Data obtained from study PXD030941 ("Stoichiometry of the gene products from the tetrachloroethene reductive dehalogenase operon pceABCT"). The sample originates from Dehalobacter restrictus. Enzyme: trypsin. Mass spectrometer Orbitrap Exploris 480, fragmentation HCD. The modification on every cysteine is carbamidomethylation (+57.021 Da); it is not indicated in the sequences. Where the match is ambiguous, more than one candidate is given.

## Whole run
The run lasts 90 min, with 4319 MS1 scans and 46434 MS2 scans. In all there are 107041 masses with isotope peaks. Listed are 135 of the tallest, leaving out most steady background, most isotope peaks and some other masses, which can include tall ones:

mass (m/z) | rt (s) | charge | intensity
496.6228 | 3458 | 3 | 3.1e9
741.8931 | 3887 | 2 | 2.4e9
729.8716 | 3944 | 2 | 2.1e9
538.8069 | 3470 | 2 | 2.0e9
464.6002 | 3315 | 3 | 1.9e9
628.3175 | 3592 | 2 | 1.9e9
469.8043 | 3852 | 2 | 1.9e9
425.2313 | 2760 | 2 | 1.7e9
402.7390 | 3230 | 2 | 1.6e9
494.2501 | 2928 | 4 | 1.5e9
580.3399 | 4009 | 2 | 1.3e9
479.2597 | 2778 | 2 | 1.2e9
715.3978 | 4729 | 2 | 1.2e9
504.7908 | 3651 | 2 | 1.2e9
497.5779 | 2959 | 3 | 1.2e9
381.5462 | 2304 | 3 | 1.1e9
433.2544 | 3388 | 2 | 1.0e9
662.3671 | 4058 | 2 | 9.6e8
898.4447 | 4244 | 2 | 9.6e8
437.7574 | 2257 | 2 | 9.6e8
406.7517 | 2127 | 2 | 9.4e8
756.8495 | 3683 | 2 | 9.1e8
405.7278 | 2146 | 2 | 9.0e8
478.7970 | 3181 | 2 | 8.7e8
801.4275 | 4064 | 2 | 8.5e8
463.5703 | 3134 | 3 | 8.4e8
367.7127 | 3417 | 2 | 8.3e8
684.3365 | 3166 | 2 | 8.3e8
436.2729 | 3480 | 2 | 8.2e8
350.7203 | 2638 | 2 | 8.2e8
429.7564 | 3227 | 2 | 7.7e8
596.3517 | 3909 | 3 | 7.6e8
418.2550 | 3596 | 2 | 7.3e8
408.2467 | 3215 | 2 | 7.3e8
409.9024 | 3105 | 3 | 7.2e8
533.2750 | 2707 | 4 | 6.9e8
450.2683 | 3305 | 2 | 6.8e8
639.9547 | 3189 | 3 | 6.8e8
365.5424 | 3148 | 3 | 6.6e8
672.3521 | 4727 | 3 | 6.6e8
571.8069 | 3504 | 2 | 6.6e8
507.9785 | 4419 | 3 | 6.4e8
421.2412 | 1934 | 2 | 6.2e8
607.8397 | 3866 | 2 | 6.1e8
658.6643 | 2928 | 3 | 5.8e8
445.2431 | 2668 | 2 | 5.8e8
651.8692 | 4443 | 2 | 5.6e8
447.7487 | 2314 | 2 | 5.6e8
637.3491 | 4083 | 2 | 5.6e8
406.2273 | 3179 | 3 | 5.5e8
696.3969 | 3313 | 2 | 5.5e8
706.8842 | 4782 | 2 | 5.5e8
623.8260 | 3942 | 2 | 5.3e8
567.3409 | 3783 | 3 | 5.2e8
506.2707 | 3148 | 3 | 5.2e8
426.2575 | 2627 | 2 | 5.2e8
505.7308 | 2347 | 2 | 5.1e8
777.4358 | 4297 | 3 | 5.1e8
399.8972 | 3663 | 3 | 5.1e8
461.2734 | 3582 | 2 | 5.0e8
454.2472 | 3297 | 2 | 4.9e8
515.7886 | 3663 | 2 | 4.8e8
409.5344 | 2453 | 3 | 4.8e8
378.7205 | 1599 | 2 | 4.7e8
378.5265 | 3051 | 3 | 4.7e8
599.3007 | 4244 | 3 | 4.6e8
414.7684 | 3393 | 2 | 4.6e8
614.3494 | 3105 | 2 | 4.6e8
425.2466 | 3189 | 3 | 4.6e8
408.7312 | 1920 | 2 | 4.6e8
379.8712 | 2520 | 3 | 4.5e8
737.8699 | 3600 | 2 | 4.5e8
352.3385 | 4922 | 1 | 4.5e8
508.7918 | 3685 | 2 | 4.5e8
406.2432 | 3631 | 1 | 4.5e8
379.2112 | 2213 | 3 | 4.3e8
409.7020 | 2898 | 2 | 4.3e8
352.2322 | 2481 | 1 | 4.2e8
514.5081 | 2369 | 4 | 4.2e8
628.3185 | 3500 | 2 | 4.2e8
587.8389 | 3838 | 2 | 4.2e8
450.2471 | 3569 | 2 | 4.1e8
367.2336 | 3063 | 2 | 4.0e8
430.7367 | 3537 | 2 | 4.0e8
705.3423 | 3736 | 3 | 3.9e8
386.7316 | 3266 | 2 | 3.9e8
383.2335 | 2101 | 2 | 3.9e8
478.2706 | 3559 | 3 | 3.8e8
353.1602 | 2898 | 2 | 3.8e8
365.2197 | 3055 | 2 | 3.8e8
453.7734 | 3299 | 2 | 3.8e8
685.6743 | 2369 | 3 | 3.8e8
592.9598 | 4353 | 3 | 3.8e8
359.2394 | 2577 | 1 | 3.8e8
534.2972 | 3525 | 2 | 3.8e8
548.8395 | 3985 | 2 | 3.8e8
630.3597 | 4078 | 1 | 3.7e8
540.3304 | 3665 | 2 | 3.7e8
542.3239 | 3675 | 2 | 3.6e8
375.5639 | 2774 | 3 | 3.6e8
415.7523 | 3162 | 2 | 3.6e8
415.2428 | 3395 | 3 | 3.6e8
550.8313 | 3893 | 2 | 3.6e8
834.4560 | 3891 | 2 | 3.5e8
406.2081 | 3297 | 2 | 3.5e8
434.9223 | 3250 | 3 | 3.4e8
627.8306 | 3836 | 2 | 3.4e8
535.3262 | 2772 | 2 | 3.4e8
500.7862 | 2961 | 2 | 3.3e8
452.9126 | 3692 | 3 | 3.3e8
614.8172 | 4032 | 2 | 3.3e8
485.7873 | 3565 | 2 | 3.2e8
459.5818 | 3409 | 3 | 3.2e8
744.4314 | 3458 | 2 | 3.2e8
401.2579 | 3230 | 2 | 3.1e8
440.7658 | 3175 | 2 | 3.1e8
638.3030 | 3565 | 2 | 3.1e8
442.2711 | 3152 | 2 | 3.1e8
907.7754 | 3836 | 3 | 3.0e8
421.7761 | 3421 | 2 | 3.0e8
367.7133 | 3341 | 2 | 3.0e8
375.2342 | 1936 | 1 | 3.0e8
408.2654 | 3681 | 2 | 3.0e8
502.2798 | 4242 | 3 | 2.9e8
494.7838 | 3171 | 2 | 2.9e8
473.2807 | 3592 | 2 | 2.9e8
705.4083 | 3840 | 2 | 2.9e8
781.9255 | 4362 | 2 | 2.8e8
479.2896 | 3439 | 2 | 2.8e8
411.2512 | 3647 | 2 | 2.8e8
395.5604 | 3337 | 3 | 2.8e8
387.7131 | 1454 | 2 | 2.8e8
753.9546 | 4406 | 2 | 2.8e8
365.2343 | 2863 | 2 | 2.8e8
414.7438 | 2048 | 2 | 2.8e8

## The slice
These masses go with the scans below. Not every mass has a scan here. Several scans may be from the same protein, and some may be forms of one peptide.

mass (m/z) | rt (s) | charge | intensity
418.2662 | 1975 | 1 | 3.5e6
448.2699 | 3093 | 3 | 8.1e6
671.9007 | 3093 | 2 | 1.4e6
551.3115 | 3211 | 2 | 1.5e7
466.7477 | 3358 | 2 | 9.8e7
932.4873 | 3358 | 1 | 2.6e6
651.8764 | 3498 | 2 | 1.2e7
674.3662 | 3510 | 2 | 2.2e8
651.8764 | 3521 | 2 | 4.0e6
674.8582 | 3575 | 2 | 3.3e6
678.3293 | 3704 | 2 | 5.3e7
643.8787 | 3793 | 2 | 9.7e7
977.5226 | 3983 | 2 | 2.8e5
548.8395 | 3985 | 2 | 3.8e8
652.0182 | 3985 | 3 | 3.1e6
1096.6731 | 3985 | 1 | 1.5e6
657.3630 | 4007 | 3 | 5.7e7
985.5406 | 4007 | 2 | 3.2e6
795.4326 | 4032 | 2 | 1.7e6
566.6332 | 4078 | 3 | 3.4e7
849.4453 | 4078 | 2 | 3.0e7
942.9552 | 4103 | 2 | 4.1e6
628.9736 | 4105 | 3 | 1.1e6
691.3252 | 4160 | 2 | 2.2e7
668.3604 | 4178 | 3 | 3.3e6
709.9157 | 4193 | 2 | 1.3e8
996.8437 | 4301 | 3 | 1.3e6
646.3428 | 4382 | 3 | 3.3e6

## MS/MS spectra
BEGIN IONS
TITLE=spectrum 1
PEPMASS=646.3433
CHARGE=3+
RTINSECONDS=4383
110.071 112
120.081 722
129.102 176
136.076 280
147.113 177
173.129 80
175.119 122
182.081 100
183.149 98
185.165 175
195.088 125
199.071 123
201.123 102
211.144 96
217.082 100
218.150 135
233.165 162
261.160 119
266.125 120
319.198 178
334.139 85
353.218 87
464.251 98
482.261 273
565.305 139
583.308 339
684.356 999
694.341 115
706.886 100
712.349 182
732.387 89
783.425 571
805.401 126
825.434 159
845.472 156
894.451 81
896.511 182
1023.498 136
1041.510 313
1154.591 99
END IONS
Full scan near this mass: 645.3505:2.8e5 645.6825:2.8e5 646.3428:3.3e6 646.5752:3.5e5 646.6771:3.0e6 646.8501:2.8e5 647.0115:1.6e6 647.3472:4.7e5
Annotation:
m/z 147.113: y1
m/z 218.150: y2
m/z 319.198: y3
m/z 684.356: y6
m/z 783.425: y7
m/z 896.511: y8
m/z 353.218: b3
m/z 482.261: b4
m/z 583.308: b5
m/z 712.349: b6
m/z 825.434: b7
m/z 1041.510: b9
m/z 1154.591: b10
m/z 129.102: y1-H2O
m/z 201.123: y2-NH3
m/z 464.251: b4-H2O
m/z 694.341: b6-H2O
m/z 894.451: b8-H2O
m/z 1023.498: b9-H2O
m/z 199.071: internal SE-H2O
m/z 217.082: internal SE
m/z 136.076: imm(Y)
Ranking:
1. (-17.03)-QKIETELSELVTTYTAK [99%]
From: Sugar ABC transporter substrate-binding protein (GQ588_00960, A0A857DFQ7)

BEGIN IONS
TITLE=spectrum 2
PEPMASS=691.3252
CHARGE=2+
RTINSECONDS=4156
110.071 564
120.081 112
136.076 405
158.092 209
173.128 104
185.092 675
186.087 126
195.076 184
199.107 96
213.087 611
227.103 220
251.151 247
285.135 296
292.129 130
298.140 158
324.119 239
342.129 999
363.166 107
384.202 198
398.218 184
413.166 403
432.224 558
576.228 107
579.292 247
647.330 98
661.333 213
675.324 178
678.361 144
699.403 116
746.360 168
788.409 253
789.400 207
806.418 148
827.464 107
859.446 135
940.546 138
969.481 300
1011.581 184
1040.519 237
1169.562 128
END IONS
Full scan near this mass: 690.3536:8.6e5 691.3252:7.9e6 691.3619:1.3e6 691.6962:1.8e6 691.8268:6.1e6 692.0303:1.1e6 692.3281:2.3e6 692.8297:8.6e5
Annotation:
m/z 432.224: y3
m/z 579.292: y4
m/z 678.361: y5
m/z 806.418: y6
m/z 969.481: y7
m/z 1040.519: y8
m/z 1169.562: y9
m/z 213.087: b2
m/z 342.129: b3
m/z 413.166: b4
m/z 576.228: b5
m/z 195.076: b2-H2O
m/z 324.119: b3-H2O
m/z 185.092: a2
m/z 199.107: internal PE-CO
m/z 227.103: internal PE
m/z 251.151: internal HL
m/z 285.135: internal FH
m/z 292.129: internal YQ
m/z 298.140: internal PEA
m/z 363.166: internal AYQ
m/z 384.202: internal VFH
m/z 398.218: internal FHL
m/z 110.071: imm(H)
m/z 120.081: imm(F)
m/z 136.076: imm(Y)
Ranking:
1. DPEAYQVFHLY [99%]
From: Aminotransferase class I/II-fold pyridoxal phosphate-dependent enzyme (GQ588_13355, A0A857DMF5)

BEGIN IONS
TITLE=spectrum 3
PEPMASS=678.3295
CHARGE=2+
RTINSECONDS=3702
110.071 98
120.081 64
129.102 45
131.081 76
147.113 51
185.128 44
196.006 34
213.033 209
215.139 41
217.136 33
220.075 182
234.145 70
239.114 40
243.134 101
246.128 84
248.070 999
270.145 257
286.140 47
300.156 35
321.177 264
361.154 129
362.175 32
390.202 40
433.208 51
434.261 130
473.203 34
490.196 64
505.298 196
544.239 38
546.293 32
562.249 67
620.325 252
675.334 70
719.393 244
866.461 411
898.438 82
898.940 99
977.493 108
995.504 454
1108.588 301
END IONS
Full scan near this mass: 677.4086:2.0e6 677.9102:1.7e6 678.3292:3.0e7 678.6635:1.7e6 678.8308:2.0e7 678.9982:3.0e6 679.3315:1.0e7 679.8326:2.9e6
Annotation:
m/z 147.113: y1
m/z 234.145: y2
m/z 321.177: y3
m/z 434.261: y4
m/z 505.298: y5
m/z 620.325: y6
m/z 719.393: y7
m/z 866.461: y8
m/z 995.504: y9
m/z 1108.588: y10
m/z 248.070: b2
m/z 361.154: b3
m/z 490.196: b4
m/z 129.102: y1-H2O
m/z 977.493: y9-H2O
m/z 220.075: a2
m/z 185.128: internal AL
m/z 215.139: internal IE-CO
m/z 243.134: internal IE
m/z 286.140: internal VDA
m/z 300.156: internal DAL
m/z 390.202: internal IEF
m/z 433.208: internal FVDA
m/z 120.081: imm(F)
Ranking:
1. SCIEFVDALSSK [99%]
From: Sugar ABC transporter substrate-binding protein (GQ588_00960, A0A857DFQ7)

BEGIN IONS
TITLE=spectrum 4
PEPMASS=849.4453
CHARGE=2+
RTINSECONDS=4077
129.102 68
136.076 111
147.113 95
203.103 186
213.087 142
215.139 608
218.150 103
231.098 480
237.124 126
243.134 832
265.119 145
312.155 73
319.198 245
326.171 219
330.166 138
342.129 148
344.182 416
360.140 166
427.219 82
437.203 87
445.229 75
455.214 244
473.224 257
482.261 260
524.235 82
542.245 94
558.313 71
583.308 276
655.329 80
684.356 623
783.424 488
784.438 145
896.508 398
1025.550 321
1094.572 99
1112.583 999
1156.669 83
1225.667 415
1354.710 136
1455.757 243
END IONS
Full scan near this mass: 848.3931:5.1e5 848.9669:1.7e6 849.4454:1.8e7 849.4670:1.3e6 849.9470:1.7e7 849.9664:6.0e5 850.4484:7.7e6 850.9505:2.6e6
Against scan 1, the neutral mass is about 239.13 Da lighter. Recurring here: scan 1's y1, y2, y3, y6, y7 and y8. Moved by the same mass: scan 1's b4 to 243.134 (b2 here), b5 to 344.182 (b3 here), b6 to 473.224 (b4 here).
Annotation:
m/z 147.113: y1
m/z 218.150: y2
m/z 319.198: y3
m/z 482.261: y4
m/z 583.308: y5
m/z 684.356: y6
m/z 783.424: y7
m/z 896.508: y8
m/z 1025.550: y9
m/z 1112.583: y10
m/z 1225.667: y11
m/z 1354.710: y12
m/z 1455.757: y13
m/z 243.134: b2
m/z 344.182: b3
m/z 473.224: b4
m/z 129.102: y1-H2O
m/z 1094.572: y10-H2O
m/z 326.171: b3-H2O
m/z 455.214: b4-H2O
m/z 655.329: b6-H2O
m/z 215.139: a2
m/z 445.229: a4
m/z 203.103: internal TT
m/z 213.087: internal ET-H2O
m/z 231.098: internal ET
m/z 237.124: internal TY-CO
m/z 265.119: internal TY
m/z 312.155: internal ELS-H2O
m/z 330.166: internal ELS
m/z 342.129: internal ETE-H2O
m/z 360.140: internal ETE
m/z 437.203: internal TYTA
m/z 136.076: imm(Y)
Ranking:
1. IETELSELVTTYTAK [99%]
From: Sugar ABC transporter substrate-binding protein (GQ588_00960, A0A857DFQ7)

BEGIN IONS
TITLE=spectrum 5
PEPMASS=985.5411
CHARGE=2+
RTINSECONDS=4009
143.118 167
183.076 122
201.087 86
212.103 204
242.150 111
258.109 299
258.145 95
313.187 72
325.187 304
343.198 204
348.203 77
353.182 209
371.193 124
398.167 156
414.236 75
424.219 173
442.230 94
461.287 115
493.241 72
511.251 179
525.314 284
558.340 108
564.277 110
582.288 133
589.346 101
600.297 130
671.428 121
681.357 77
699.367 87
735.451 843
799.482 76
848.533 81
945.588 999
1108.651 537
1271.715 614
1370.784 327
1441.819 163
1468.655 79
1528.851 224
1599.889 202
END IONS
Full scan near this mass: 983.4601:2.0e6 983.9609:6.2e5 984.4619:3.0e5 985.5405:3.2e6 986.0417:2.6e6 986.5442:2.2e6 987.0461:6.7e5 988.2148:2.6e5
Annotation:
m/z 525.314: y4
m/z 735.451: y6
m/z 848.533: y7
m/z 945.588: y8
m/z 1108.651: y9
m/z 1271.715: y10
m/z 1370.784: y11
m/z 1441.819: y12
m/z 1528.851: y13
m/z 1599.889: y14
m/z 201.087: b2
m/z 258.109: b3
m/z 371.193: b4
m/z 442.230: b5
m/z 600.297: b7
m/z 699.367: b8
m/z 258.145: y2-NH3
m/z 183.076: b2-H2O
m/z 353.182: b4-H2O
m/z 424.219: b5-H2O
m/z 511.251: b6-H2O
m/z 582.288: b7-H2O
m/z 681.357: b8-H2O
m/z 343.198: a4
m/z 414.236: a5
m/z 242.150: internal LQ
m/z 313.187: internal AGIA
m/z 348.203: internal PLH
m/z 461.287: internal LPLH
m/z 558.340: internal PLPLH
m/z 589.346: internal PLHLQ
m/z 671.428: internal PLPLHL
Ranking:
1. EAGIASAVYYPLPLHLQK [99%]
From: Aminotransferase class I/II-fold pyridoxal phosphate-dependent enzyme (GQ588_13355, A0A857DMF5)

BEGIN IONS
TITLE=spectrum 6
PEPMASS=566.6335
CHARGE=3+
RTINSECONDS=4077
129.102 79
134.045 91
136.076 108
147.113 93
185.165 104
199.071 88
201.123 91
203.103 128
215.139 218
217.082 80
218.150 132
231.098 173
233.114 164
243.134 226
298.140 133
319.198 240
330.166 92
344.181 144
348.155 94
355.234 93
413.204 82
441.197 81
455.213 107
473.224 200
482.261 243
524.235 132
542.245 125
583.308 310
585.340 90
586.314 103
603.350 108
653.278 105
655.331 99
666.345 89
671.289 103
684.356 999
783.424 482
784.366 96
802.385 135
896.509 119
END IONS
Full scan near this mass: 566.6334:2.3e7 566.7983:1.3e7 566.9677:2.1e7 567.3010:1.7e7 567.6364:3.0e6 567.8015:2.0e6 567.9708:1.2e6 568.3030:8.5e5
Same neutral mass as scan 4, at another charge and at about the same time. Shared peaks include scan 4's y1, y2, y3, y4, y5, y6, y7 and y8.
Annotation:
m/z 147.113: y1
m/z 218.150: y2
m/z 319.198: y3
m/z 482.261: y4
m/z 583.308: y5
m/z 684.356: y6
m/z 783.424: y7
m/z 896.509: y8
m/z 243.134: b2
m/z 344.181: b3
m/z 473.224: b4
m/z 586.314: b5
m/z 802.385: b7
m/z 129.102: y1-H2O
m/z 201.123: y2-NH3
m/z 666.345: y6-H2O
m/z 455.213: b4-H2O
m/z 655.331: b6-H2O
m/z 784.366: b7-H2O
m/z 215.139: a2
m/z 199.071: internal SE-H2O
m/z 203.103: internal TT
m/z 217.082: internal SE
m/z 231.098: internal ET
m/z 330.166: internal ELS
m/z 136.076: imm(Y)
Ranking:
1. IETELSELVTTYTAK [99%]
From: Sugar ABC transporter substrate-binding protein (GQ588_00960, A0A857DFQ7)

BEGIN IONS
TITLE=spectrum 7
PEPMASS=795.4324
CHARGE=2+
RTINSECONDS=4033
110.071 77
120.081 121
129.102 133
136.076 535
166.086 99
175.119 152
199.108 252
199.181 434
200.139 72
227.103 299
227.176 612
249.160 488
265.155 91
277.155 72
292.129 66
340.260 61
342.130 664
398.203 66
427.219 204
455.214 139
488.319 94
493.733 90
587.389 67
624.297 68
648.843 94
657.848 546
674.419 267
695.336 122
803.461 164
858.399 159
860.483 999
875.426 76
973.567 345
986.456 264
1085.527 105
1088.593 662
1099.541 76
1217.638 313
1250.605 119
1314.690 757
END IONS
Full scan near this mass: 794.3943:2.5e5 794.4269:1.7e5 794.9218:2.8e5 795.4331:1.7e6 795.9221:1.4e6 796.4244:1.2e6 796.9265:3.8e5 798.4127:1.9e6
Annotation:
m/z 166.086: y1
m/z 265.155: y2
m/z 1250.605: y11
m/z 227.176: b2
m/z 340.260: b3
m/z 199.181: a2
m/z 342.130: internal DPE
m/z 398.203: internal PGKD
m/z 624.297: internal PGKDPE
m/z 120.081: imm(F)
m/z 136.076: imm(Y)
Ranking:
1. LILPGKDPEAYQVF [35%]
From: Aminotransferase class I/II-fold pyridoxal phosphate-dependent enzyme (GQ588_13355, A0A857DMF5), if the peptide is right

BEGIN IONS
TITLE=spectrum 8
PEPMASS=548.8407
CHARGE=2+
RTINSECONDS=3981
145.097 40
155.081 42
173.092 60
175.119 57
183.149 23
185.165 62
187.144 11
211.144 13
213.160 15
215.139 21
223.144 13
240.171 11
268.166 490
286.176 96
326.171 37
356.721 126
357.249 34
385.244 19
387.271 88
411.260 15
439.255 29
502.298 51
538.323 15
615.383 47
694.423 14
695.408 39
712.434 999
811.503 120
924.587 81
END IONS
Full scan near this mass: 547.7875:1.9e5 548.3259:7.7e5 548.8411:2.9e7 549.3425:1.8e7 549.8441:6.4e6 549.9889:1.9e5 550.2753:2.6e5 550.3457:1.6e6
Annotation:
m/z 175.119: y1
m/z 387.271: y3
m/z 502.298: y4
m/z 615.383: y5
m/z 712.434: y6
m/z 356.721: y6++
m/z 811.503: y7
m/z 924.587: y8
m/z 173.092: b2
m/z 286.176: b3
m/z 385.244: b4
m/z 694.423: y6-H2O
m/z 695.408: y6-NH3
m/z 155.081: b2-H2O
m/z 268.166: b3-H2O
m/z 145.097: a2
m/z 357.249: a4
m/z 183.149: internal PL-CO
m/z 185.165: internal LV-CO
m/z 187.144: internal TL-CO
m/z 211.144: internal PL
m/z 213.160: internal LV
m/z 215.139: internal TL
m/z 326.171: internal PLD
m/z 411.260: internal TLVP
m/z 439.255: internal PLDI
m/z 538.323: internal PLDIV
Ranking:
1. ATLVPLDIVR [99%]
From: Sugar ABC transporter substrate-binding protein (GQ588_00960, A0A857DFQ7)

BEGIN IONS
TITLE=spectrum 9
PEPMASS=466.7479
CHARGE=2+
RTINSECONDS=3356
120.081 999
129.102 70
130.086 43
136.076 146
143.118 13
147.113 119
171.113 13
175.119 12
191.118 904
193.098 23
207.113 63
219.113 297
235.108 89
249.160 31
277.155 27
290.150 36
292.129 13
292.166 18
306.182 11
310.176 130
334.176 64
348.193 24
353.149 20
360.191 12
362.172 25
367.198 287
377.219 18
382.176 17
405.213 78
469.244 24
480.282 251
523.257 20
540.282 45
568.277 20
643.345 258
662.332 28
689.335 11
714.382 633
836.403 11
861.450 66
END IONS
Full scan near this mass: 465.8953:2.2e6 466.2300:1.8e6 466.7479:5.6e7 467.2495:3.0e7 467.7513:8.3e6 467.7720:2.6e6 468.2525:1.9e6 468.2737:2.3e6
Annotation:
m/z 147.113: y1
m/z 310.176: y2
m/z 367.198: y3
m/z 480.282: y4
m/z 643.345: y5
m/z 714.382: y6
m/z 861.450: y7
m/z 219.113: b2
m/z 290.150: b3
m/z 129.102: y1-H2O
m/z 130.086: y1-NH3
m/z 292.166: y2-H2O
m/z 191.118: a2
m/z 143.118: internal LG-CO
m/z 171.113: internal LG
m/z 207.113: internal AY-CO
m/z 235.108: internal AY
m/z 249.160: internal YL-CO
m/z 277.155: internal YL
m/z 334.176: internal YLG
m/z 348.193: internal AYL
m/z 382.176: internal FAY
m/z 405.213: internal AYLG
m/z 120.081: imm(F)
m/z 136.076: imm(Y)
Ranking:
1. AFAYLGYK [99%]
From: Aminotransferase class I/II-fold pyridoxal phosphate-dependent enzyme (GQ588_13355, A0A857DMF5)

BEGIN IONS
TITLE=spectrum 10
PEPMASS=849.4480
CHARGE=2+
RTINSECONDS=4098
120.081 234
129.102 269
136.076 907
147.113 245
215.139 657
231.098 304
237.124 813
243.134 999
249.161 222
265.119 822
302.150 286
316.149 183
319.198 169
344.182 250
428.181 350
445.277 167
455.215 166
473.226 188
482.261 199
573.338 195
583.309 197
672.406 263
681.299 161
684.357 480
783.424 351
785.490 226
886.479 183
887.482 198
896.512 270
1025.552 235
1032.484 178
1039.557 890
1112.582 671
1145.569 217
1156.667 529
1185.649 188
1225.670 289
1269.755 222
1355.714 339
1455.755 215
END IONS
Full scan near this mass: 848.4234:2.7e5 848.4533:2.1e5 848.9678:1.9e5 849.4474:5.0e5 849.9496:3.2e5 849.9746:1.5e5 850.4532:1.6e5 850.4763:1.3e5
Same neutral mass as scan 6, at another charge and at about the same time. Recurring here: scan 6's b4, y1, y3, y4, y5, y6, y7 and y8.
Annotation:
m/z 147.113: y1
m/z 319.198: y3
m/z 482.261: y4
m/z 583.309: y5
m/z 684.357: y6
m/z 783.424: y7
m/z 896.512: y8
m/z 1025.552: y9
m/z 1112.582: y10
m/z 1225.670: y11
m/z 1455.755: y13
m/z 243.134: b2
m/z 344.182: b3
m/z 473.226: b4
m/z 129.102: y1-H2O
m/z 455.215: b4-H2O
m/z 215.139: a2
m/z 231.098: internal ET
m/z 237.124: internal TY-CO
m/z 265.119: internal TY
m/z 136.076: imm(Y)
Ranking:
1. IETELSELVTTYTAK [99%]
From: Sugar ABC transporter substrate-binding protein (GQ588_00960, A0A857DFQ7)

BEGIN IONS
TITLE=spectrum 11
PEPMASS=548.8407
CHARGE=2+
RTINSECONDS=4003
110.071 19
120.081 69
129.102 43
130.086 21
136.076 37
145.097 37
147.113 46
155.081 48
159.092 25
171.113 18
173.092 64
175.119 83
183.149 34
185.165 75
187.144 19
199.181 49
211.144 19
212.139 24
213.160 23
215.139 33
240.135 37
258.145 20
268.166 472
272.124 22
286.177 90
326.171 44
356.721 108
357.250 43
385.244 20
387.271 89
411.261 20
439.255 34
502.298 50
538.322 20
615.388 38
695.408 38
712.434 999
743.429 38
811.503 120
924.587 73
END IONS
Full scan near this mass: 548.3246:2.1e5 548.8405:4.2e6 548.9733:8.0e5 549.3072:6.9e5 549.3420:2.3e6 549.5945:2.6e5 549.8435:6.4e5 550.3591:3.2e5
The same precursor as scan 8 and at about the same time. Shared peaks include that scan's y1, y3, y4, y5, y6, y6++, y7 and y8.
Annotation:
m/z 175.119: y1
m/z 387.271: y3
m/z 502.298: y4
m/z 615.388: y5
m/z 712.434: y6
m/z 356.721: y6++
m/z 811.503: y7
m/z 924.587: y8
m/z 173.092: b2
m/z 286.177: b3
m/z 385.244: b4
m/z 695.408: y6-NH3
m/z 155.081: b2-H2O
m/z 268.166: b3-H2O
m/z 145.097: a2
m/z 357.250: a4
m/z 183.149: internal PL-CO
m/z 185.165: internal LV-CO
m/z 187.144: internal TL-CO
m/z 211.144: internal PL
m/z 213.160: internal LV
m/z 215.139: internal TL
m/z 326.171: internal PLD
m/z 411.261: internal TLVP
m/z 439.255: internal PLDI
m/z 538.322: internal PLDIV
Ranking:
1. ATLVPLDIVR [99%]
From: Sugar ABC transporter substrate-binding protein (GQ588_00960, A0A857DFQ7)

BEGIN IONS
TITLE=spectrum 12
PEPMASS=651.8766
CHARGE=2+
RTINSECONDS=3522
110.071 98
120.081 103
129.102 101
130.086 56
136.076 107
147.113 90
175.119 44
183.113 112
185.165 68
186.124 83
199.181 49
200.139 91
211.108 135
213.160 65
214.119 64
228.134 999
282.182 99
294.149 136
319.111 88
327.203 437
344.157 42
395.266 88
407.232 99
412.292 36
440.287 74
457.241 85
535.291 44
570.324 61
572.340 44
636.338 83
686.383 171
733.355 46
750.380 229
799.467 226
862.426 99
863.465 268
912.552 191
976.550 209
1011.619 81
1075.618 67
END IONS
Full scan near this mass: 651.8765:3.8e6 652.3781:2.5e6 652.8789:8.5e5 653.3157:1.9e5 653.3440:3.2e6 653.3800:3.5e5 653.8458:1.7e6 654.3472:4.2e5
Annotation:
m/z 147.113: y1
m/z 294.149: y2
m/z 407.232: y3
m/z 535.291: y4
m/z 636.338: y5
m/z 750.380: y6
m/z 863.465: y7
m/z 976.550: y8
m/z 1075.618: y9
m/z 228.134: b2
m/z 327.203: b3
m/z 440.287: b4
m/z 129.102: y1-H2O
m/z 130.086: y1-NH3
m/z 572.340: y5-CH4SO
m/z 686.383: y6-CH4SO
m/z 733.355: y6-NH3
m/z 799.467: y7-CH4SO
m/z 912.552: y8-CH4SO
m/z 1011.619: y9-CH4SO
m/z 211.108: b2-NH3
m/z 200.139: a2
m/z 412.292: a4
m/z 185.165: internal VL-CO
m/z 186.124: internal NV-CO
m/z 213.160: internal VL
m/z 214.119: internal NV
m/z 344.157: internal NTQ
m/z 457.241: internal INTQ
Ranking:
1. LNVLINTQIM(+15.99)K [99%]
From: Sugar ABC transporter substrate-binding protein (GQ588_00960, A0A857DFQ7)

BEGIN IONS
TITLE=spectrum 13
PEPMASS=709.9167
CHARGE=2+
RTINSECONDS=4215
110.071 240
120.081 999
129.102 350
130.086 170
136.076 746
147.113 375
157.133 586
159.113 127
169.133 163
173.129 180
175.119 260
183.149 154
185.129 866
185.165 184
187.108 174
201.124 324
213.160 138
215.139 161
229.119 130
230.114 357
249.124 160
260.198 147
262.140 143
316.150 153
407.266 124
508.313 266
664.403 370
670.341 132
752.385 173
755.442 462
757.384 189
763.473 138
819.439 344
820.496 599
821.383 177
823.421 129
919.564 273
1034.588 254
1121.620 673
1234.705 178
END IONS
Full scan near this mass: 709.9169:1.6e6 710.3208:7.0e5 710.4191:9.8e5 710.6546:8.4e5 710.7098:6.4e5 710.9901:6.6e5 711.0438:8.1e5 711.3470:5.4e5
Annotation:
m/z 147.113: y1
m/z 260.198: y2
m/z 407.266: y3
m/z 508.313: y4
m/z 664.403: y6
m/z 763.473: y7
m/z 820.496: y8
m/z 919.564: y9
m/z 1034.588: y10
m/z 1121.620: y11
m/z 1234.705: y12
m/z 185.129: b2
m/z 129.102: y1-H2O
m/z 130.086: y1-NH3
m/z 157.133: a2
m/z 173.129: internal IS-CO
m/z 201.124: internal IS
m/z 249.124: internal TF
m/z 316.150: internal ISD
m/z 120.081: imm(F)
Ranking:
1. IAISDVGVGVTFLK [99%]
From: Sugar ABC transporter substrate-binding protein (GQ588_00960, A0A857DFQ7)

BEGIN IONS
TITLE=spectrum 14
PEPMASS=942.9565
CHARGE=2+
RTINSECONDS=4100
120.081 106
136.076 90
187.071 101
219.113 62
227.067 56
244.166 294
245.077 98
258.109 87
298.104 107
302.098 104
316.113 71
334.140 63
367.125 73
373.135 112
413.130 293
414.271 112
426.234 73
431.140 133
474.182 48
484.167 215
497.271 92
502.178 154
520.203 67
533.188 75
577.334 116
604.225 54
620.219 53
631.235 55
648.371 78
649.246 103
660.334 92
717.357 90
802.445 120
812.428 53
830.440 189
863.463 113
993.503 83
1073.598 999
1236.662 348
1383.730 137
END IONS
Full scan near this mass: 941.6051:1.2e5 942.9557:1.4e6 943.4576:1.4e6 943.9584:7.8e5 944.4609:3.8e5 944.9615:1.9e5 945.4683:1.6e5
Annotation:
m/z 244.166: y2
m/z 414.271: y4
m/z 577.334: y5
m/z 648.371: y6
m/z 863.463: y8
m/z 1073.598: y10
m/z 1236.662: y11
m/z 1383.730: y12
m/z 245.077: b2
m/z 316.113: b3
m/z 431.140: b4
m/z 502.178: b5
m/z 649.246: b6
m/z 227.067: b2-H2O
m/z 298.104: b3-H2O
m/z 413.130: b4-H2O
m/z 484.167: b5-H2O
m/z 631.235: b6-H2O
m/z 474.182: a5
m/z 187.071: internal DA
m/z 219.113: internal AF
m/z 258.109: internal ADA
m/z 302.098: internal DAD
m/z 334.140: internal DAF
m/z 373.135: internal DADA
m/z 426.234: internal PLSQ
m/z 497.271: internal PLSQA
m/z 660.334: internal PLSQAY
m/z 120.081: imm(F)
m/z 136.076: imm(Y)
Ranking:
1. EDADAFYPLSQAYGLPK [99%]
From: Sugar ABC transporter substrate-binding protein (GQ588_00960, A0A857DFQ7)

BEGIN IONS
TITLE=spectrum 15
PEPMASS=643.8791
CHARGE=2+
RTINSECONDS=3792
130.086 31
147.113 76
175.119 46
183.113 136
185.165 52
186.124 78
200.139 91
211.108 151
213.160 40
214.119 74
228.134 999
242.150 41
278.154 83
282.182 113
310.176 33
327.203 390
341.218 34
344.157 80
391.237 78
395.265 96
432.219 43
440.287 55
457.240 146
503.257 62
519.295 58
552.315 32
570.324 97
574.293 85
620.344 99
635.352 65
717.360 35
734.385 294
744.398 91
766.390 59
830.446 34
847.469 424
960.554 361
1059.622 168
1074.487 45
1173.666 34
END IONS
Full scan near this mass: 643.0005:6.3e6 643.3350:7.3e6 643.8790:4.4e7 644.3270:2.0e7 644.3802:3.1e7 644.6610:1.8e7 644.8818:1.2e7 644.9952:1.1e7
Relative to scan 12, this peptide measures about 16.00 Da lighter. Shared peaks include that scan's b2, b3, b4 and y1. Shifted by that mass: that scan's y2 to 278.154, y3 to 391.237, y4 to 519.295, y5 to 620.344, y6 to 734.385.
Annotation:
m/z 147.113: y1
m/z 278.154: y2
m/z 391.237: y3
m/z 519.295: y4
m/z 620.344: y5
m/z 734.385: y6
m/z 847.469: y7
m/z 960.554: y8
m/z 1059.622: y9
m/z 1173.666: y10
m/z 228.134: b2
m/z 327.203: b3
m/z 440.287: b4
m/z 130.086: y1-NH3
m/z 717.360: y6-NH3
m/z 830.446: y7-NH3
m/z 211.108: b2-NH3
m/z 310.176: b3-NH3
m/z 200.139: a2
m/z 185.165: internal VL-CO
m/z 186.124: internal NV-CO
m/z 213.160: internal VL
m/z 214.119: internal NV
m/z 341.218: internal LIN
m/z 344.157: internal NTQ
m/z 457.240: internal INTQ
Ranking:
1. LNVLINTQIMK [99%]
From: Sugar ABC transporter substrate-binding protein (GQ588_00960, A0A857DFQ7)
Likely interfering peptide: LQGIGCTTENLVAAAAGER (3+), giving y1 175.119, b2 242.150, y4 432.219, y5 503.257, y6 574.293, y8 744.398, b10 1074.487

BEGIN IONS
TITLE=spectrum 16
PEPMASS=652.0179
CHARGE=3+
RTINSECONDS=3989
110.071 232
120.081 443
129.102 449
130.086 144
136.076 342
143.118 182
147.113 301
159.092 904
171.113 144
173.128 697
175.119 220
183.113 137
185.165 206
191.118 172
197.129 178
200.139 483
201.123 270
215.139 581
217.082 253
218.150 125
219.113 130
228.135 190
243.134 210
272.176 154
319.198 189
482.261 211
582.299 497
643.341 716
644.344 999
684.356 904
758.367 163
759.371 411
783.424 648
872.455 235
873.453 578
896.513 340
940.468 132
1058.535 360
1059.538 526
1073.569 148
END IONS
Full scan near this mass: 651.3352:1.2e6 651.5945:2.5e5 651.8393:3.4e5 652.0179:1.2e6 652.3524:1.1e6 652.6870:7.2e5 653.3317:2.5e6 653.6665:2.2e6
Compared with scan 1, the neutral mass is about 17.02 Da heavier. The peaks in common include that scan's y1, y2, y3, y6, y7 and y8. Moved by the same mass: that scan's b9 to 1058.535.
Annotation:
m/z 147.113: y1
m/z 218.150: y2
m/z 319.198: y3
m/z 482.261: y4
m/z 684.356: y6
m/z 783.424: y7
m/z 896.513: y8
m/z 1058.535: b9
m/z 129.102: y1-H2O
m/z 130.086: y1-NH3
m/z 200.139: y2-H2O
m/z 201.123: y2-NH3
m/z 120.081: b2-H2O++
m/z 136.076: imm(Y)
Ranking:
1. QKIETELSELVTTYTAK [90%]
From: Sugar ABC transporter substrate-binding protein (GQ588_00960, A0A857DFQ7)

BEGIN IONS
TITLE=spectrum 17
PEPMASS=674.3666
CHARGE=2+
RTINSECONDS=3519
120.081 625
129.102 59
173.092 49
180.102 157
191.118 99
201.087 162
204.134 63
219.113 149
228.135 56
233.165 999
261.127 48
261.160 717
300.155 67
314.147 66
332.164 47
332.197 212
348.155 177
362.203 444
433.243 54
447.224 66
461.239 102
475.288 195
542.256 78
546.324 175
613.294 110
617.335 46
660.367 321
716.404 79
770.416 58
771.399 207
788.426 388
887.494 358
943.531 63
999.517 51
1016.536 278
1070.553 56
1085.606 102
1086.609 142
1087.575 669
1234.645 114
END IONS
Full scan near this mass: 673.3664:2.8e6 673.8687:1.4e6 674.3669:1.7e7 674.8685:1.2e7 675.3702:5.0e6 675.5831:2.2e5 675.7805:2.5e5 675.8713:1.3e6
Annotation:
m/z 204.134: y2
m/z 362.203: y4
m/z 475.288: y5
m/z 546.324: y6
m/z 660.367: y7
m/z 788.426: y8
m/z 887.494: y9
m/z 1016.536: y10
m/z 1234.645: y12
m/z 261.160: b2
m/z 332.197: b3
m/z 461.239: b4
m/z 1087.575: b10
m/z 129.102: y1-H2O
m/z 770.416: y8-H2O
m/z 771.399: y8-NH3
m/z 999.517: y10-NH3
m/z 1070.553: b10-NH3
m/z 233.165: a2
m/z 433.243: a4
m/z 173.092: internal AE-CO
m/z 191.118: internal FA-CO
m/z 201.087: internal AE
m/z 219.113: internal FA
m/z 228.135: internal VQ
m/z 300.155: internal AEV
m/z 314.147: internal QNA
m/z 348.155: internal FAE
m/z 447.224: internal FAEV
m/z 120.081: imm(F)
Ranking:
1. IFAEVQNAITGGK [99%]
From: Sugar ABC transporter substrate-binding protein (GQ588_00960, A0A857DFQ7)
Likely interfering peptide: IM(+15.99)AANLVNNLTR (2+), giving b2 261.127, b3 332.164, y5 617.335, y6 716.404, y8 943.531, y10 1085.606

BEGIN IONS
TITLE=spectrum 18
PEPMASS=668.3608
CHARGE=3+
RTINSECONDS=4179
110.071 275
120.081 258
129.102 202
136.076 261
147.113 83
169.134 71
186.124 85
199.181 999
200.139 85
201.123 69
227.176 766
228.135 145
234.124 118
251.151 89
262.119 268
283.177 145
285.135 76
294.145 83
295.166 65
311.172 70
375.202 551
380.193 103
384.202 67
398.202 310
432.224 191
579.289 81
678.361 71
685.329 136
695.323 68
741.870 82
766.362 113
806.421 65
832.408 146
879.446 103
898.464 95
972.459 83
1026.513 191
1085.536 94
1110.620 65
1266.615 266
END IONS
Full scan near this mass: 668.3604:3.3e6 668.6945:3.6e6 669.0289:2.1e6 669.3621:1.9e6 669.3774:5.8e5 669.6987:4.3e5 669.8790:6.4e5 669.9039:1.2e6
Relative to scan 2, this peptide measures about 621.42 Da heavier. The peaks in common include scan 2's y3, y4, y5 and y6.
Annotation:
m/z 295.166: y2
m/z 432.224: y3
m/z 579.289: y4
m/z 678.361: y5
m/z 806.421: y6
m/z 1266.615: y10
m/z 832.408: y14++
m/z 227.176: b2
m/z 199.181: a2
m/z 186.124: internal GK
m/z 200.139: internal QV-CO
m/z 228.135: internal QV
m/z 251.151: internal HL
m/z 283.177: internal PGK
m/z 285.135: internal FH
m/z 375.202: internal QVF
m/z 384.202: internal VFH
m/z 398.202: internal PGKD
m/z 110.071: imm(H)
m/z 120.081: imm(F)
m/z 136.076: imm(Y)
Ranking:
1. LILPGKDPEAYQVFHLY [99%]
From: Aminotransferase class I/II-fold pyridoxal phosphate-dependent enzyme (GQ588_13355, A0A857DMF5)

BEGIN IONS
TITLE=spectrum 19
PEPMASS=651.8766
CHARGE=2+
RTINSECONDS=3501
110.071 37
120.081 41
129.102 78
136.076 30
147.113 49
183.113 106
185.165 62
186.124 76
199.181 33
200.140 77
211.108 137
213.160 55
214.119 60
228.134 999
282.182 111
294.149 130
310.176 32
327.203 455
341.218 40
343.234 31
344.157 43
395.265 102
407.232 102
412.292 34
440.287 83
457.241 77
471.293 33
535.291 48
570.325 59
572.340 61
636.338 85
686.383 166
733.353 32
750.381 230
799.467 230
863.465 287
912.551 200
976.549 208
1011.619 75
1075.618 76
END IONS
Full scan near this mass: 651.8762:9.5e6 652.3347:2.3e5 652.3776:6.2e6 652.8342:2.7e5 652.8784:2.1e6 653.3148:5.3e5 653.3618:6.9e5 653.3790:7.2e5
The same precursor as scan 12 and at about the same time. The peaks in common include that scan's y2, y3, y4, y5, y6, y7, y8 and y9.
Annotation:
m/z 147.113: y1
m/z 294.149: y2
m/z 407.232: y3
m/z 535.291: y4
m/z 636.338: y5
m/z 750.381: y6
m/z 863.465: y7
m/z 976.549: y8
m/z 1075.618: y9
m/z 228.134: b2
m/z 327.203: b3
m/z 440.287: b4
m/z 129.102: y1-H2O
m/z 343.234: y3-CH4SO
m/z 471.293: y4-CH4SO
m/z 572.340: y5-CH4SO
m/z 686.383: y6-CH4SO
m/z 733.353: y6-NH3
m/z 799.467: y7-CH4SO
m/z 912.551: y8-CH4SO
m/z 1011.619: y9-CH4SO
m/z 211.108: b2-NH3
m/z 310.176: b3-NH3
m/z 200.140: a2
m/z 412.292: a4
m/z 185.165: internal VL-CO
m/z 186.124: internal NV-CO
m/z 213.160: internal VL
m/z 214.119: internal NV
m/z 341.218: internal LIN
m/z 344.157: internal NTQ
m/z 457.241: internal INTQ
Ranking:
1. LNVLINTQIM(+15.99)K [99%]
From: Sugar ABC transporter substrate-binding protein (GQ588_00960, A0A857DFQ7)

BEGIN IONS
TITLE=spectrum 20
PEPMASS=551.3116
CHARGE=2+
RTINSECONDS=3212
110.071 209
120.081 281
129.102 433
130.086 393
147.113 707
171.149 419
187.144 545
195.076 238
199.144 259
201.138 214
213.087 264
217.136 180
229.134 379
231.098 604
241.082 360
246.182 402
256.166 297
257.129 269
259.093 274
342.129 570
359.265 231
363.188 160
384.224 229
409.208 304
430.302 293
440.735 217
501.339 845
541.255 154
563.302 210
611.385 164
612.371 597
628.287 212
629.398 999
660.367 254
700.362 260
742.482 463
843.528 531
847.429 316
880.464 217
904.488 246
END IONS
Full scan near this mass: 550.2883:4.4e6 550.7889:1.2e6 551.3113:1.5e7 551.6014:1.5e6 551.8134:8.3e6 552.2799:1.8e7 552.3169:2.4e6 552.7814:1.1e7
Annotation:
m/z 147.113: y1
m/z 246.182: y2
m/z 359.265: y3
m/z 430.302: y4
m/z 501.339: y5
m/z 629.398: y6
m/z 742.482: y7
m/z 843.528: y8
m/z 259.093: b2
m/z 129.102: y1-H2O
m/z 130.086: y1-NH3
m/z 612.371: y6-NH3
m/z 241.082: b2-H2O
m/z 342.129: b3-H2O
m/z 231.098: a2
m/z 256.166: internal AAL
m/z 384.224: internal LQAA
Ranking:
1. EETLQAALVK [99%]
From: Sugar ABC transporter substrate-binding protein (GQ588_00960, A0A857DFQ7)

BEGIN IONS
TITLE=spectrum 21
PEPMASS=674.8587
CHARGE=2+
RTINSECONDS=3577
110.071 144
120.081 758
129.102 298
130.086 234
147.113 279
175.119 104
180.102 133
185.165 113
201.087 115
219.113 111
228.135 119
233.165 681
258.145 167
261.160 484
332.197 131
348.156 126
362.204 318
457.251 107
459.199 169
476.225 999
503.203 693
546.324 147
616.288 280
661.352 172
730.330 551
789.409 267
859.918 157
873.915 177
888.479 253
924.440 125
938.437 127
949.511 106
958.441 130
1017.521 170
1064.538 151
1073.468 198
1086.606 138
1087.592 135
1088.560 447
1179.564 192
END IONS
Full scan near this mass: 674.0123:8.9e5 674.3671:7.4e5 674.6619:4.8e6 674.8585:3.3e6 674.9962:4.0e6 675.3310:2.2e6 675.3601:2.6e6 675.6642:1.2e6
Compared with scan 17, this peptide measures about 0.98 Da heavier. The peaks in common include scan 17's b2, b3, y4 and y6. Shifted by that mass: scan 17's b10 to 1088.560, y7 to 661.352, y8 to 789.409, y9 to 888.479, y10 to 1017.521.
Annotation:
m/z 147.113: y1
m/z 362.204: y4
m/z 546.324: y6
m/z 661.352: y7
m/z 789.409: y8
m/z 888.479: y9
m/z 1017.521: y10
m/z 261.160: b2
m/z 332.197: b3
m/z 1088.560: b10
m/z 129.102: y1-H2O
m/z 130.086: y1-NH3
m/z 233.165: a2
m/z 201.087: internal AE
m/z 219.113: internal FA
m/z 228.135: internal VQ
m/z 348.156: internal FAE
m/z 120.081: imm(F)
Ranking:
1. IFAEVQN(+0.98)AITGGK [98%]
From: Sugar ABC transporter substrate-binding protein (GQ588_00960, A0A857DFQ7)

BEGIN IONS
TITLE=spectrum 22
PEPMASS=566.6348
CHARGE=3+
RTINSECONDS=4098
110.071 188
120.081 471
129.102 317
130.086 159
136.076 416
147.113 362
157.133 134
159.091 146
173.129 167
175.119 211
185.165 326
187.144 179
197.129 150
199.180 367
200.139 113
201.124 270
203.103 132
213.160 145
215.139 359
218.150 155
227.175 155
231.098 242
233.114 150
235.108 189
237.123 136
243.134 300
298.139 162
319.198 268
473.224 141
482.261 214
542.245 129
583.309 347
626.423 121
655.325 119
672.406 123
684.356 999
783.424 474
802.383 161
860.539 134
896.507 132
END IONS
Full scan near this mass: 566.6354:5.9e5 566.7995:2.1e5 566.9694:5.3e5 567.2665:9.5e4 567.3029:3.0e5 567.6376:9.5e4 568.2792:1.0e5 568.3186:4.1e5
Same neutral mass as scan 10, at another charge and at about the same time. Shared peaks include scan 10's b4, y1, y3, y4, y5, y6, y7 and y8.
Annotation:
m/z 147.113: y1
m/z 218.150: y2
m/z 319.198: y3
m/z 482.261: y4
m/z 583.309: y5
m/z 684.356: y6
m/z 783.424: y7
m/z 896.507: y8
m/z 243.134: b2
m/z 473.224: b4
m/z 802.383: b7
m/z 129.102: y1-H2O
m/z 130.086: y1-NH3
m/z 200.139: y2-H2O
m/z 201.124: y2-NH3
m/z 655.325: b6-H2O
m/z 215.139: a2
m/z 185.165: internal LV-CO
m/z 203.103: internal TT
m/z 213.160: internal LV
m/z 231.098: internal ET
m/z 136.076: imm(Y)
Ranking:
1. IETELSELVTTYTAK [99%]
From: Sugar ABC transporter substrate-binding protein (GQ588_00960, A0A857DFQ7)

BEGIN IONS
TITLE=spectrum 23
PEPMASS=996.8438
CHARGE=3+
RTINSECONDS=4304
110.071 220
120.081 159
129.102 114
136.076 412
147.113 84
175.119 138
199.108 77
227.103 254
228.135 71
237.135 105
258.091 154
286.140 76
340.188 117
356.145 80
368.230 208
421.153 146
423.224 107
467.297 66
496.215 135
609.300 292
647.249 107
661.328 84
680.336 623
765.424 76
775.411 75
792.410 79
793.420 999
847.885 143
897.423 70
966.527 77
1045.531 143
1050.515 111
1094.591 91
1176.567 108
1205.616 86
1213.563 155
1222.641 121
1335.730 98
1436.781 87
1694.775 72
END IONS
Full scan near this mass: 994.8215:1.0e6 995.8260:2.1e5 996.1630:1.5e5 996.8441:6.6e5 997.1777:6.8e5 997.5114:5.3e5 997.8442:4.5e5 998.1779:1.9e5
Annotation:
m/z 368.230: y3
m/z 467.297: y4
m/z 966.527: y8
m/z 1094.591: y9
m/z 1222.641: y10
m/z 1335.730: y11
m/z 1436.781: y12
m/z 496.215: b5
m/z 609.300: b6
m/z 680.336: b7
m/z 793.420: b8
m/z 1050.515: b10
m/z 1213.563: b11
m/z 1205.616: y10-NH3
m/z 775.411: b8-H2O
m/z 765.424: a8
m/z 199.108: internal PE-CO
m/z 227.103: internal PE
m/z 237.135: internal VH
m/z 258.091: internal PC
m/z 340.188: internal PEL
m/z 421.153: internal PCY
m/z 647.249: internal PCYPE
m/z 110.071: imm(H)
m/z 136.076: imm(Y)
Ranking:
1. ASEHALAIPCYPELTLQQQEEIVHVI [99%]
From: Aminotransferase class I/II-fold pyridoxal phosphate-dependent enzyme (GQ588_13355, A0A857DMF5)

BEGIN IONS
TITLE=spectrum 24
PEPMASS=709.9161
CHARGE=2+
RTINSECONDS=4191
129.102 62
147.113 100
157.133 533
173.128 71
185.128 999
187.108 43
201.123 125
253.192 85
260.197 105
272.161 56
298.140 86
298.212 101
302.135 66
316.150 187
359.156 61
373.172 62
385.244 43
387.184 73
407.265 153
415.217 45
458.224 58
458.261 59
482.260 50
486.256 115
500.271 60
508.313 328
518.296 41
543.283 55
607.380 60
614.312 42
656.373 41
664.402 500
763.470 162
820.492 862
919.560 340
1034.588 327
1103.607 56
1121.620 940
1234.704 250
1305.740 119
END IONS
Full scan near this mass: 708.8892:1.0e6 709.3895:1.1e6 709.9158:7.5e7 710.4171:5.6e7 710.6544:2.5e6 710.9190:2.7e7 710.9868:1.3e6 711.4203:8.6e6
The same precursor as scan 13 and at about the same time. Shared peaks include scan 13's y4, y6, y7, y8, y9, y10, y11 and y12.
Annotation:
m/z 147.113: y1
m/z 260.197: y2
m/z 407.265: y3
m/z 508.313: y4
m/z 607.380: y5
m/z 664.402: y6
m/z 763.470: y7
m/z 820.492: y8
m/z 919.560: y9
m/z 1034.588: y10
m/z 1121.620: y11
m/z 1234.704: y12
m/z 1305.740: y13
m/z 185.128: b2
m/z 298.212: b3
m/z 385.244: b4
m/z 500.271: b5
m/z 129.102: y1-H2O
m/z 1103.607: y11-H2O
m/z 482.260: b5-H2O
m/z 157.133: a2
m/z 173.128: internal IS-CO
m/z 201.123: internal IS
m/z 272.161: internal AIS
m/z 298.140: internal ISD-H2O
m/z 302.135: internal SDV
m/z 316.150: internal ISD
m/z 359.156: internal SDVG
m/z 415.217: internal ISDV
Ranking:
1. IAISDVGVGVTFLK [99%]
From: Sugar ABC transporter substrate-binding protein (GQ588_00960, A0A857DFQ7)

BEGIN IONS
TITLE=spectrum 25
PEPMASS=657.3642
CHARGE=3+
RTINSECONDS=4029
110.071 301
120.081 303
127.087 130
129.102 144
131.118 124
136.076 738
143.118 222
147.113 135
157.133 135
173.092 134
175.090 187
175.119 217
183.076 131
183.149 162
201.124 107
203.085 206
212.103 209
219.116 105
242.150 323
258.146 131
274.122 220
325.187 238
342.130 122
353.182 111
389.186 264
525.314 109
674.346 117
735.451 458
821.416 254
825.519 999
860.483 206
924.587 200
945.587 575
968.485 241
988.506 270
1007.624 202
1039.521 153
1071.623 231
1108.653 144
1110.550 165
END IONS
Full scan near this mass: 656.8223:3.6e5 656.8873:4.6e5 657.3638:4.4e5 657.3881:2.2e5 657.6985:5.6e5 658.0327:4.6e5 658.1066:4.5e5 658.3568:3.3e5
The same neutral mass as scan 5, in a different charge state and at about the same time. The peaks in common include scan 5's y4, y6, y8 and y9.
Annotation:
m/z 147.113: y1
m/z 525.314: y4
m/z 735.451: y6
m/z 945.587: y8
m/z 1108.653: y9
m/z 129.102: y1-H2O
m/z 258.146: y2-NH3
m/z 183.076: b2-H2O
m/z 353.182: b4-H2O
m/z 173.092: a2
m/z 242.150: internal AGI
m/z 110.071: imm(H)
m/z 136.076: imm(Y)
Ranking:
1. EAGIASAVYYPLPLHLQK [90%]
From: Aminotransferase class I/II-fold pyridoxal phosphate-dependent enzyme (GQ588_13355, A0A857DMF5)

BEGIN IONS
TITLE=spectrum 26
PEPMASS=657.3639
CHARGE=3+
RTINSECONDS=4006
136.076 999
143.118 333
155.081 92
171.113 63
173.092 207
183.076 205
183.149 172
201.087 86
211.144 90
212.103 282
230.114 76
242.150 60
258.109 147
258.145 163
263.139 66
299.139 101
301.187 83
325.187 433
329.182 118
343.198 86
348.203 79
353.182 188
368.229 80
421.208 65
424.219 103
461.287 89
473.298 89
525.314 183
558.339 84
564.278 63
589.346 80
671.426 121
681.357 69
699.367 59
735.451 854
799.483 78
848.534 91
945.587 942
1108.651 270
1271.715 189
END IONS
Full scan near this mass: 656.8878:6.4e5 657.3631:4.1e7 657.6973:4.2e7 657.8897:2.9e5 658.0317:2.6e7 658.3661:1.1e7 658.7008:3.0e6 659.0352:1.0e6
The same precursor as scan 25 and at about the same time. Shared peaks include scan 25's y4, y6, y8 and y9.
Annotation:
m/z 525.314: y4
m/z 735.451: y6
m/z 368.229: y6++
m/z 848.534: y7
m/z 945.587: y8
m/z 473.298: y8++
m/z 1108.651: y9
m/z 1271.715: y10
m/z 201.087: b2
m/z 258.109: b3
m/z 699.367: b8
m/z 258.145: y2-NH3
m/z 183.076: b2-H2O
m/z 353.182: b4-H2O
m/z 424.219: b5-H2O
m/z 681.357: b8-H2O
m/z 173.092: a2
m/z 230.114: a3
m/z 143.118: internal GI-CO
m/z 171.113: internal GI
m/z 183.149: internal PL-CO
m/z 211.144: internal PL
m/z 242.150: internal LQ
m/z 263.139: internal VY
m/z 329.182: internal GIAS
m/z 343.198: internal IASA
m/z 348.203: internal PLH
m/z 421.208: internal SAVY
m/z 461.287: internal LPLH
m/z 558.339: internal PLPLH
m/z 589.346: internal PLHLQ
m/z 671.426: internal PLPLHL
m/z 136.076: imm(Y)
Ranking:
1. EAGIASAVYYPLPLHLQK [90%]
From: Aminotransferase class I/II-fold pyridoxal phosphate-dependent enzyme (GQ588_13355, A0A857DMF5)

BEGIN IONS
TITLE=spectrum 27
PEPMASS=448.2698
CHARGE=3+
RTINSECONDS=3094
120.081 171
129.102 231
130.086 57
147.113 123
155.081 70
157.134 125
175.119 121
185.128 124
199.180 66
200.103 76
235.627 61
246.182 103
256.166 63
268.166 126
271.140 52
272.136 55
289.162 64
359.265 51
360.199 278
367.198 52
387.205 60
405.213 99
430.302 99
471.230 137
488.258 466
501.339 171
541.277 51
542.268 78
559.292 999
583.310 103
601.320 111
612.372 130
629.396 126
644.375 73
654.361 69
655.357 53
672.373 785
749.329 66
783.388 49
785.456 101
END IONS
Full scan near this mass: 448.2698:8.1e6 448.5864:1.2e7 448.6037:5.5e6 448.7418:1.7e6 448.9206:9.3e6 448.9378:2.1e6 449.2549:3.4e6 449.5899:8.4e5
Compared with scan 20, this peptide measures about 241.18 Da heavier. The peaks in common include scan 20's y1, y2, y3, y4, y5 and y6.
Annotation:
m/z 147.113: y1
m/z 246.182: y2
m/z 359.265: y3
m/z 430.302: y4
m/z 501.339: y5
m/z 629.396: y6
m/z 601.320: b5
m/z 129.102: y1-H2O
m/z 130.086: y1-NH3
m/z 612.372: y6-NH3
m/z 583.310: b5-H2O
Ranking:
1. IKEETLQAALVK [99%]
From: Sugar ABC transporter substrate-binding protein (GQ588_00960, A0A857DFQ7)

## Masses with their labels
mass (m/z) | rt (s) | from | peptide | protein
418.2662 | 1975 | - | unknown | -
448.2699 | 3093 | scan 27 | IKEETLQAALVK | Sugar ABC transporter substrate-binding protein (A0A857DFQ7)
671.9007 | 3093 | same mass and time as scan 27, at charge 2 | IKEETLQAALVK | Sugar ABC transporter substrate-binding protein (A0A857DFQ7)
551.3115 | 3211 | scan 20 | EETLQAALVK | Sugar ABC transporter substrate-binding protein (A0A857DFQ7)
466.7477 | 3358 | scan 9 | AFAYLGYK | Aminotransferase class I/II-fold pyridoxal phosphate-dependent enzyme (A0A857DMF5)
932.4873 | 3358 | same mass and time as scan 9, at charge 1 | AFAYLGYK | Aminotransferase class I/II-fold pyridoxal phosphate-dependent enzyme (A0A857DMF5)
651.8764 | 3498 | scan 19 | LNVLINTQIM(+15.99)K | Sugar ABC transporter substrate-binding protein (A0A857DFQ7)
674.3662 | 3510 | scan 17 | IFAEVQNAITGGK | Sugar ABC transporter substrate-binding protein (A0A857DFQ7)
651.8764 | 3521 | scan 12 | LNVLINTQIM(+15.99)K | Sugar ABC transporter substrate-binding protein (A0A857DFQ7)
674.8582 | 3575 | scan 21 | IFAEVQN(+0.98)AITGGK | Sugar ABC transporter substrate-binding protein (A0A857DFQ7)
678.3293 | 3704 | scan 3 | SCIEFVDALSSK | Sugar ABC transporter substrate-binding protein (A0A857DFQ7)
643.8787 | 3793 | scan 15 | LNVLINTQIMK | Sugar ABC transporter substrate-binding protein (A0A857DFQ7)
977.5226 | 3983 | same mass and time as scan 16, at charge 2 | QKIETELSELVTTYTAK | Sugar ABC transporter substrate-binding protein (A0A857DFQ7)
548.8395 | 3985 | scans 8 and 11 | ATLVPLDIVR | Sugar ABC transporter substrate-binding protein (A0A857DFQ7)
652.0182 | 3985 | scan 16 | QKIETELSELVTTYTAK | Sugar ABC transporter substrate-binding protein (A0A857DFQ7)
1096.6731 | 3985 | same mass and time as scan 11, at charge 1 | ATLVPLDIVR | Sugar ABC transporter substrate-binding protein (A0A857DFQ7)
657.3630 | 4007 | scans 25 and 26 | EAGIASAVYYPLPLHLQK | Aminotransferase class I/II-fold pyridoxal phosphate-dependent enzyme (A0A857DMF5)
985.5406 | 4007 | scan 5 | EAGIASAVYYPLPLHLQK | Aminotransferase class I/II-fold pyridoxal phosphate-dependent enzyme (A0A857DMF5)
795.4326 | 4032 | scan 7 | LILPGKDPEAYQVF (only a guess) | Aminotransferase class I/II-fold pyridoxal phosphate-dependent enzyme (A0A857DMF5), if the peptide is right
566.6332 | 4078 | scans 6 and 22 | IETELSELVTTYTAK | Sugar ABC transporter substrate-binding protein (A0A857DFQ7)
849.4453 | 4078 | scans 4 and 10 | IETELSELVTTYTAK | Sugar ABC transporter substrate-binding protein (A0A857DFQ7)
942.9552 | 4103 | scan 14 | EDADAFYPLSQAYGLPK | Sugar ABC transporter substrate-binding protein (A0A857DFQ7)
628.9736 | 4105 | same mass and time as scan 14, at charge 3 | EDADAFYPLSQAYGLPK | Sugar ABC transporter substrate-binding protein (A0A857DFQ7)
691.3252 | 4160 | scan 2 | DPEAYQVFHLY | Aminotransferase class I/II-fold pyridoxal phosphate-dependent enzyme (A0A857DMF5)
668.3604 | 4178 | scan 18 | LILPGKDPEAYQVFHLY | Aminotransferase class I/II-fold pyridoxal phosphate-dependent enzyme (A0A857DMF5)
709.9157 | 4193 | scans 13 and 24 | IAISDVGVGVTFLK | Sugar ABC transporter substrate-binding protein (A0A857DFQ7)
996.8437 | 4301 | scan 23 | ASEHALAIPCYPELTLQQQEEIVHVI | Aminotransferase class I/II-fold pyridoxal phosphate-dependent enzyme (A0A857DMF5)
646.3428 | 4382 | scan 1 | (-17.03)-QKIETELSELVTTYTAK | Sugar ABC transporter substrate-binding protein (A0A857DFQ7)

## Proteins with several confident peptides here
- Scans 1, 3, 4, 6, 8, 10, 11, 12, 13, 14, 15, 16, 17, 19, 20, 21, 22, 24 and 27: 10 peptides of Sugar ABC transporter substrate-binding protein (GQ588_00960, A0A857DFQ7). These scans cover residues 5-16, 77-93, 101-122, 141-154, 162-172, 178-194 and 198-210 of its 210 residues.
- Scans 2, 5, 9, 18, 23, 25 and 26: 5 peptides of Aminotransferase class I/II-fold pyridoxal phosphate-dependent enzyme (GQ588_13355, A0A857DMF5). These scans cover residues 273-289, 305-330 and 340-365 of its 372 residues. Scan 7 may belong here too.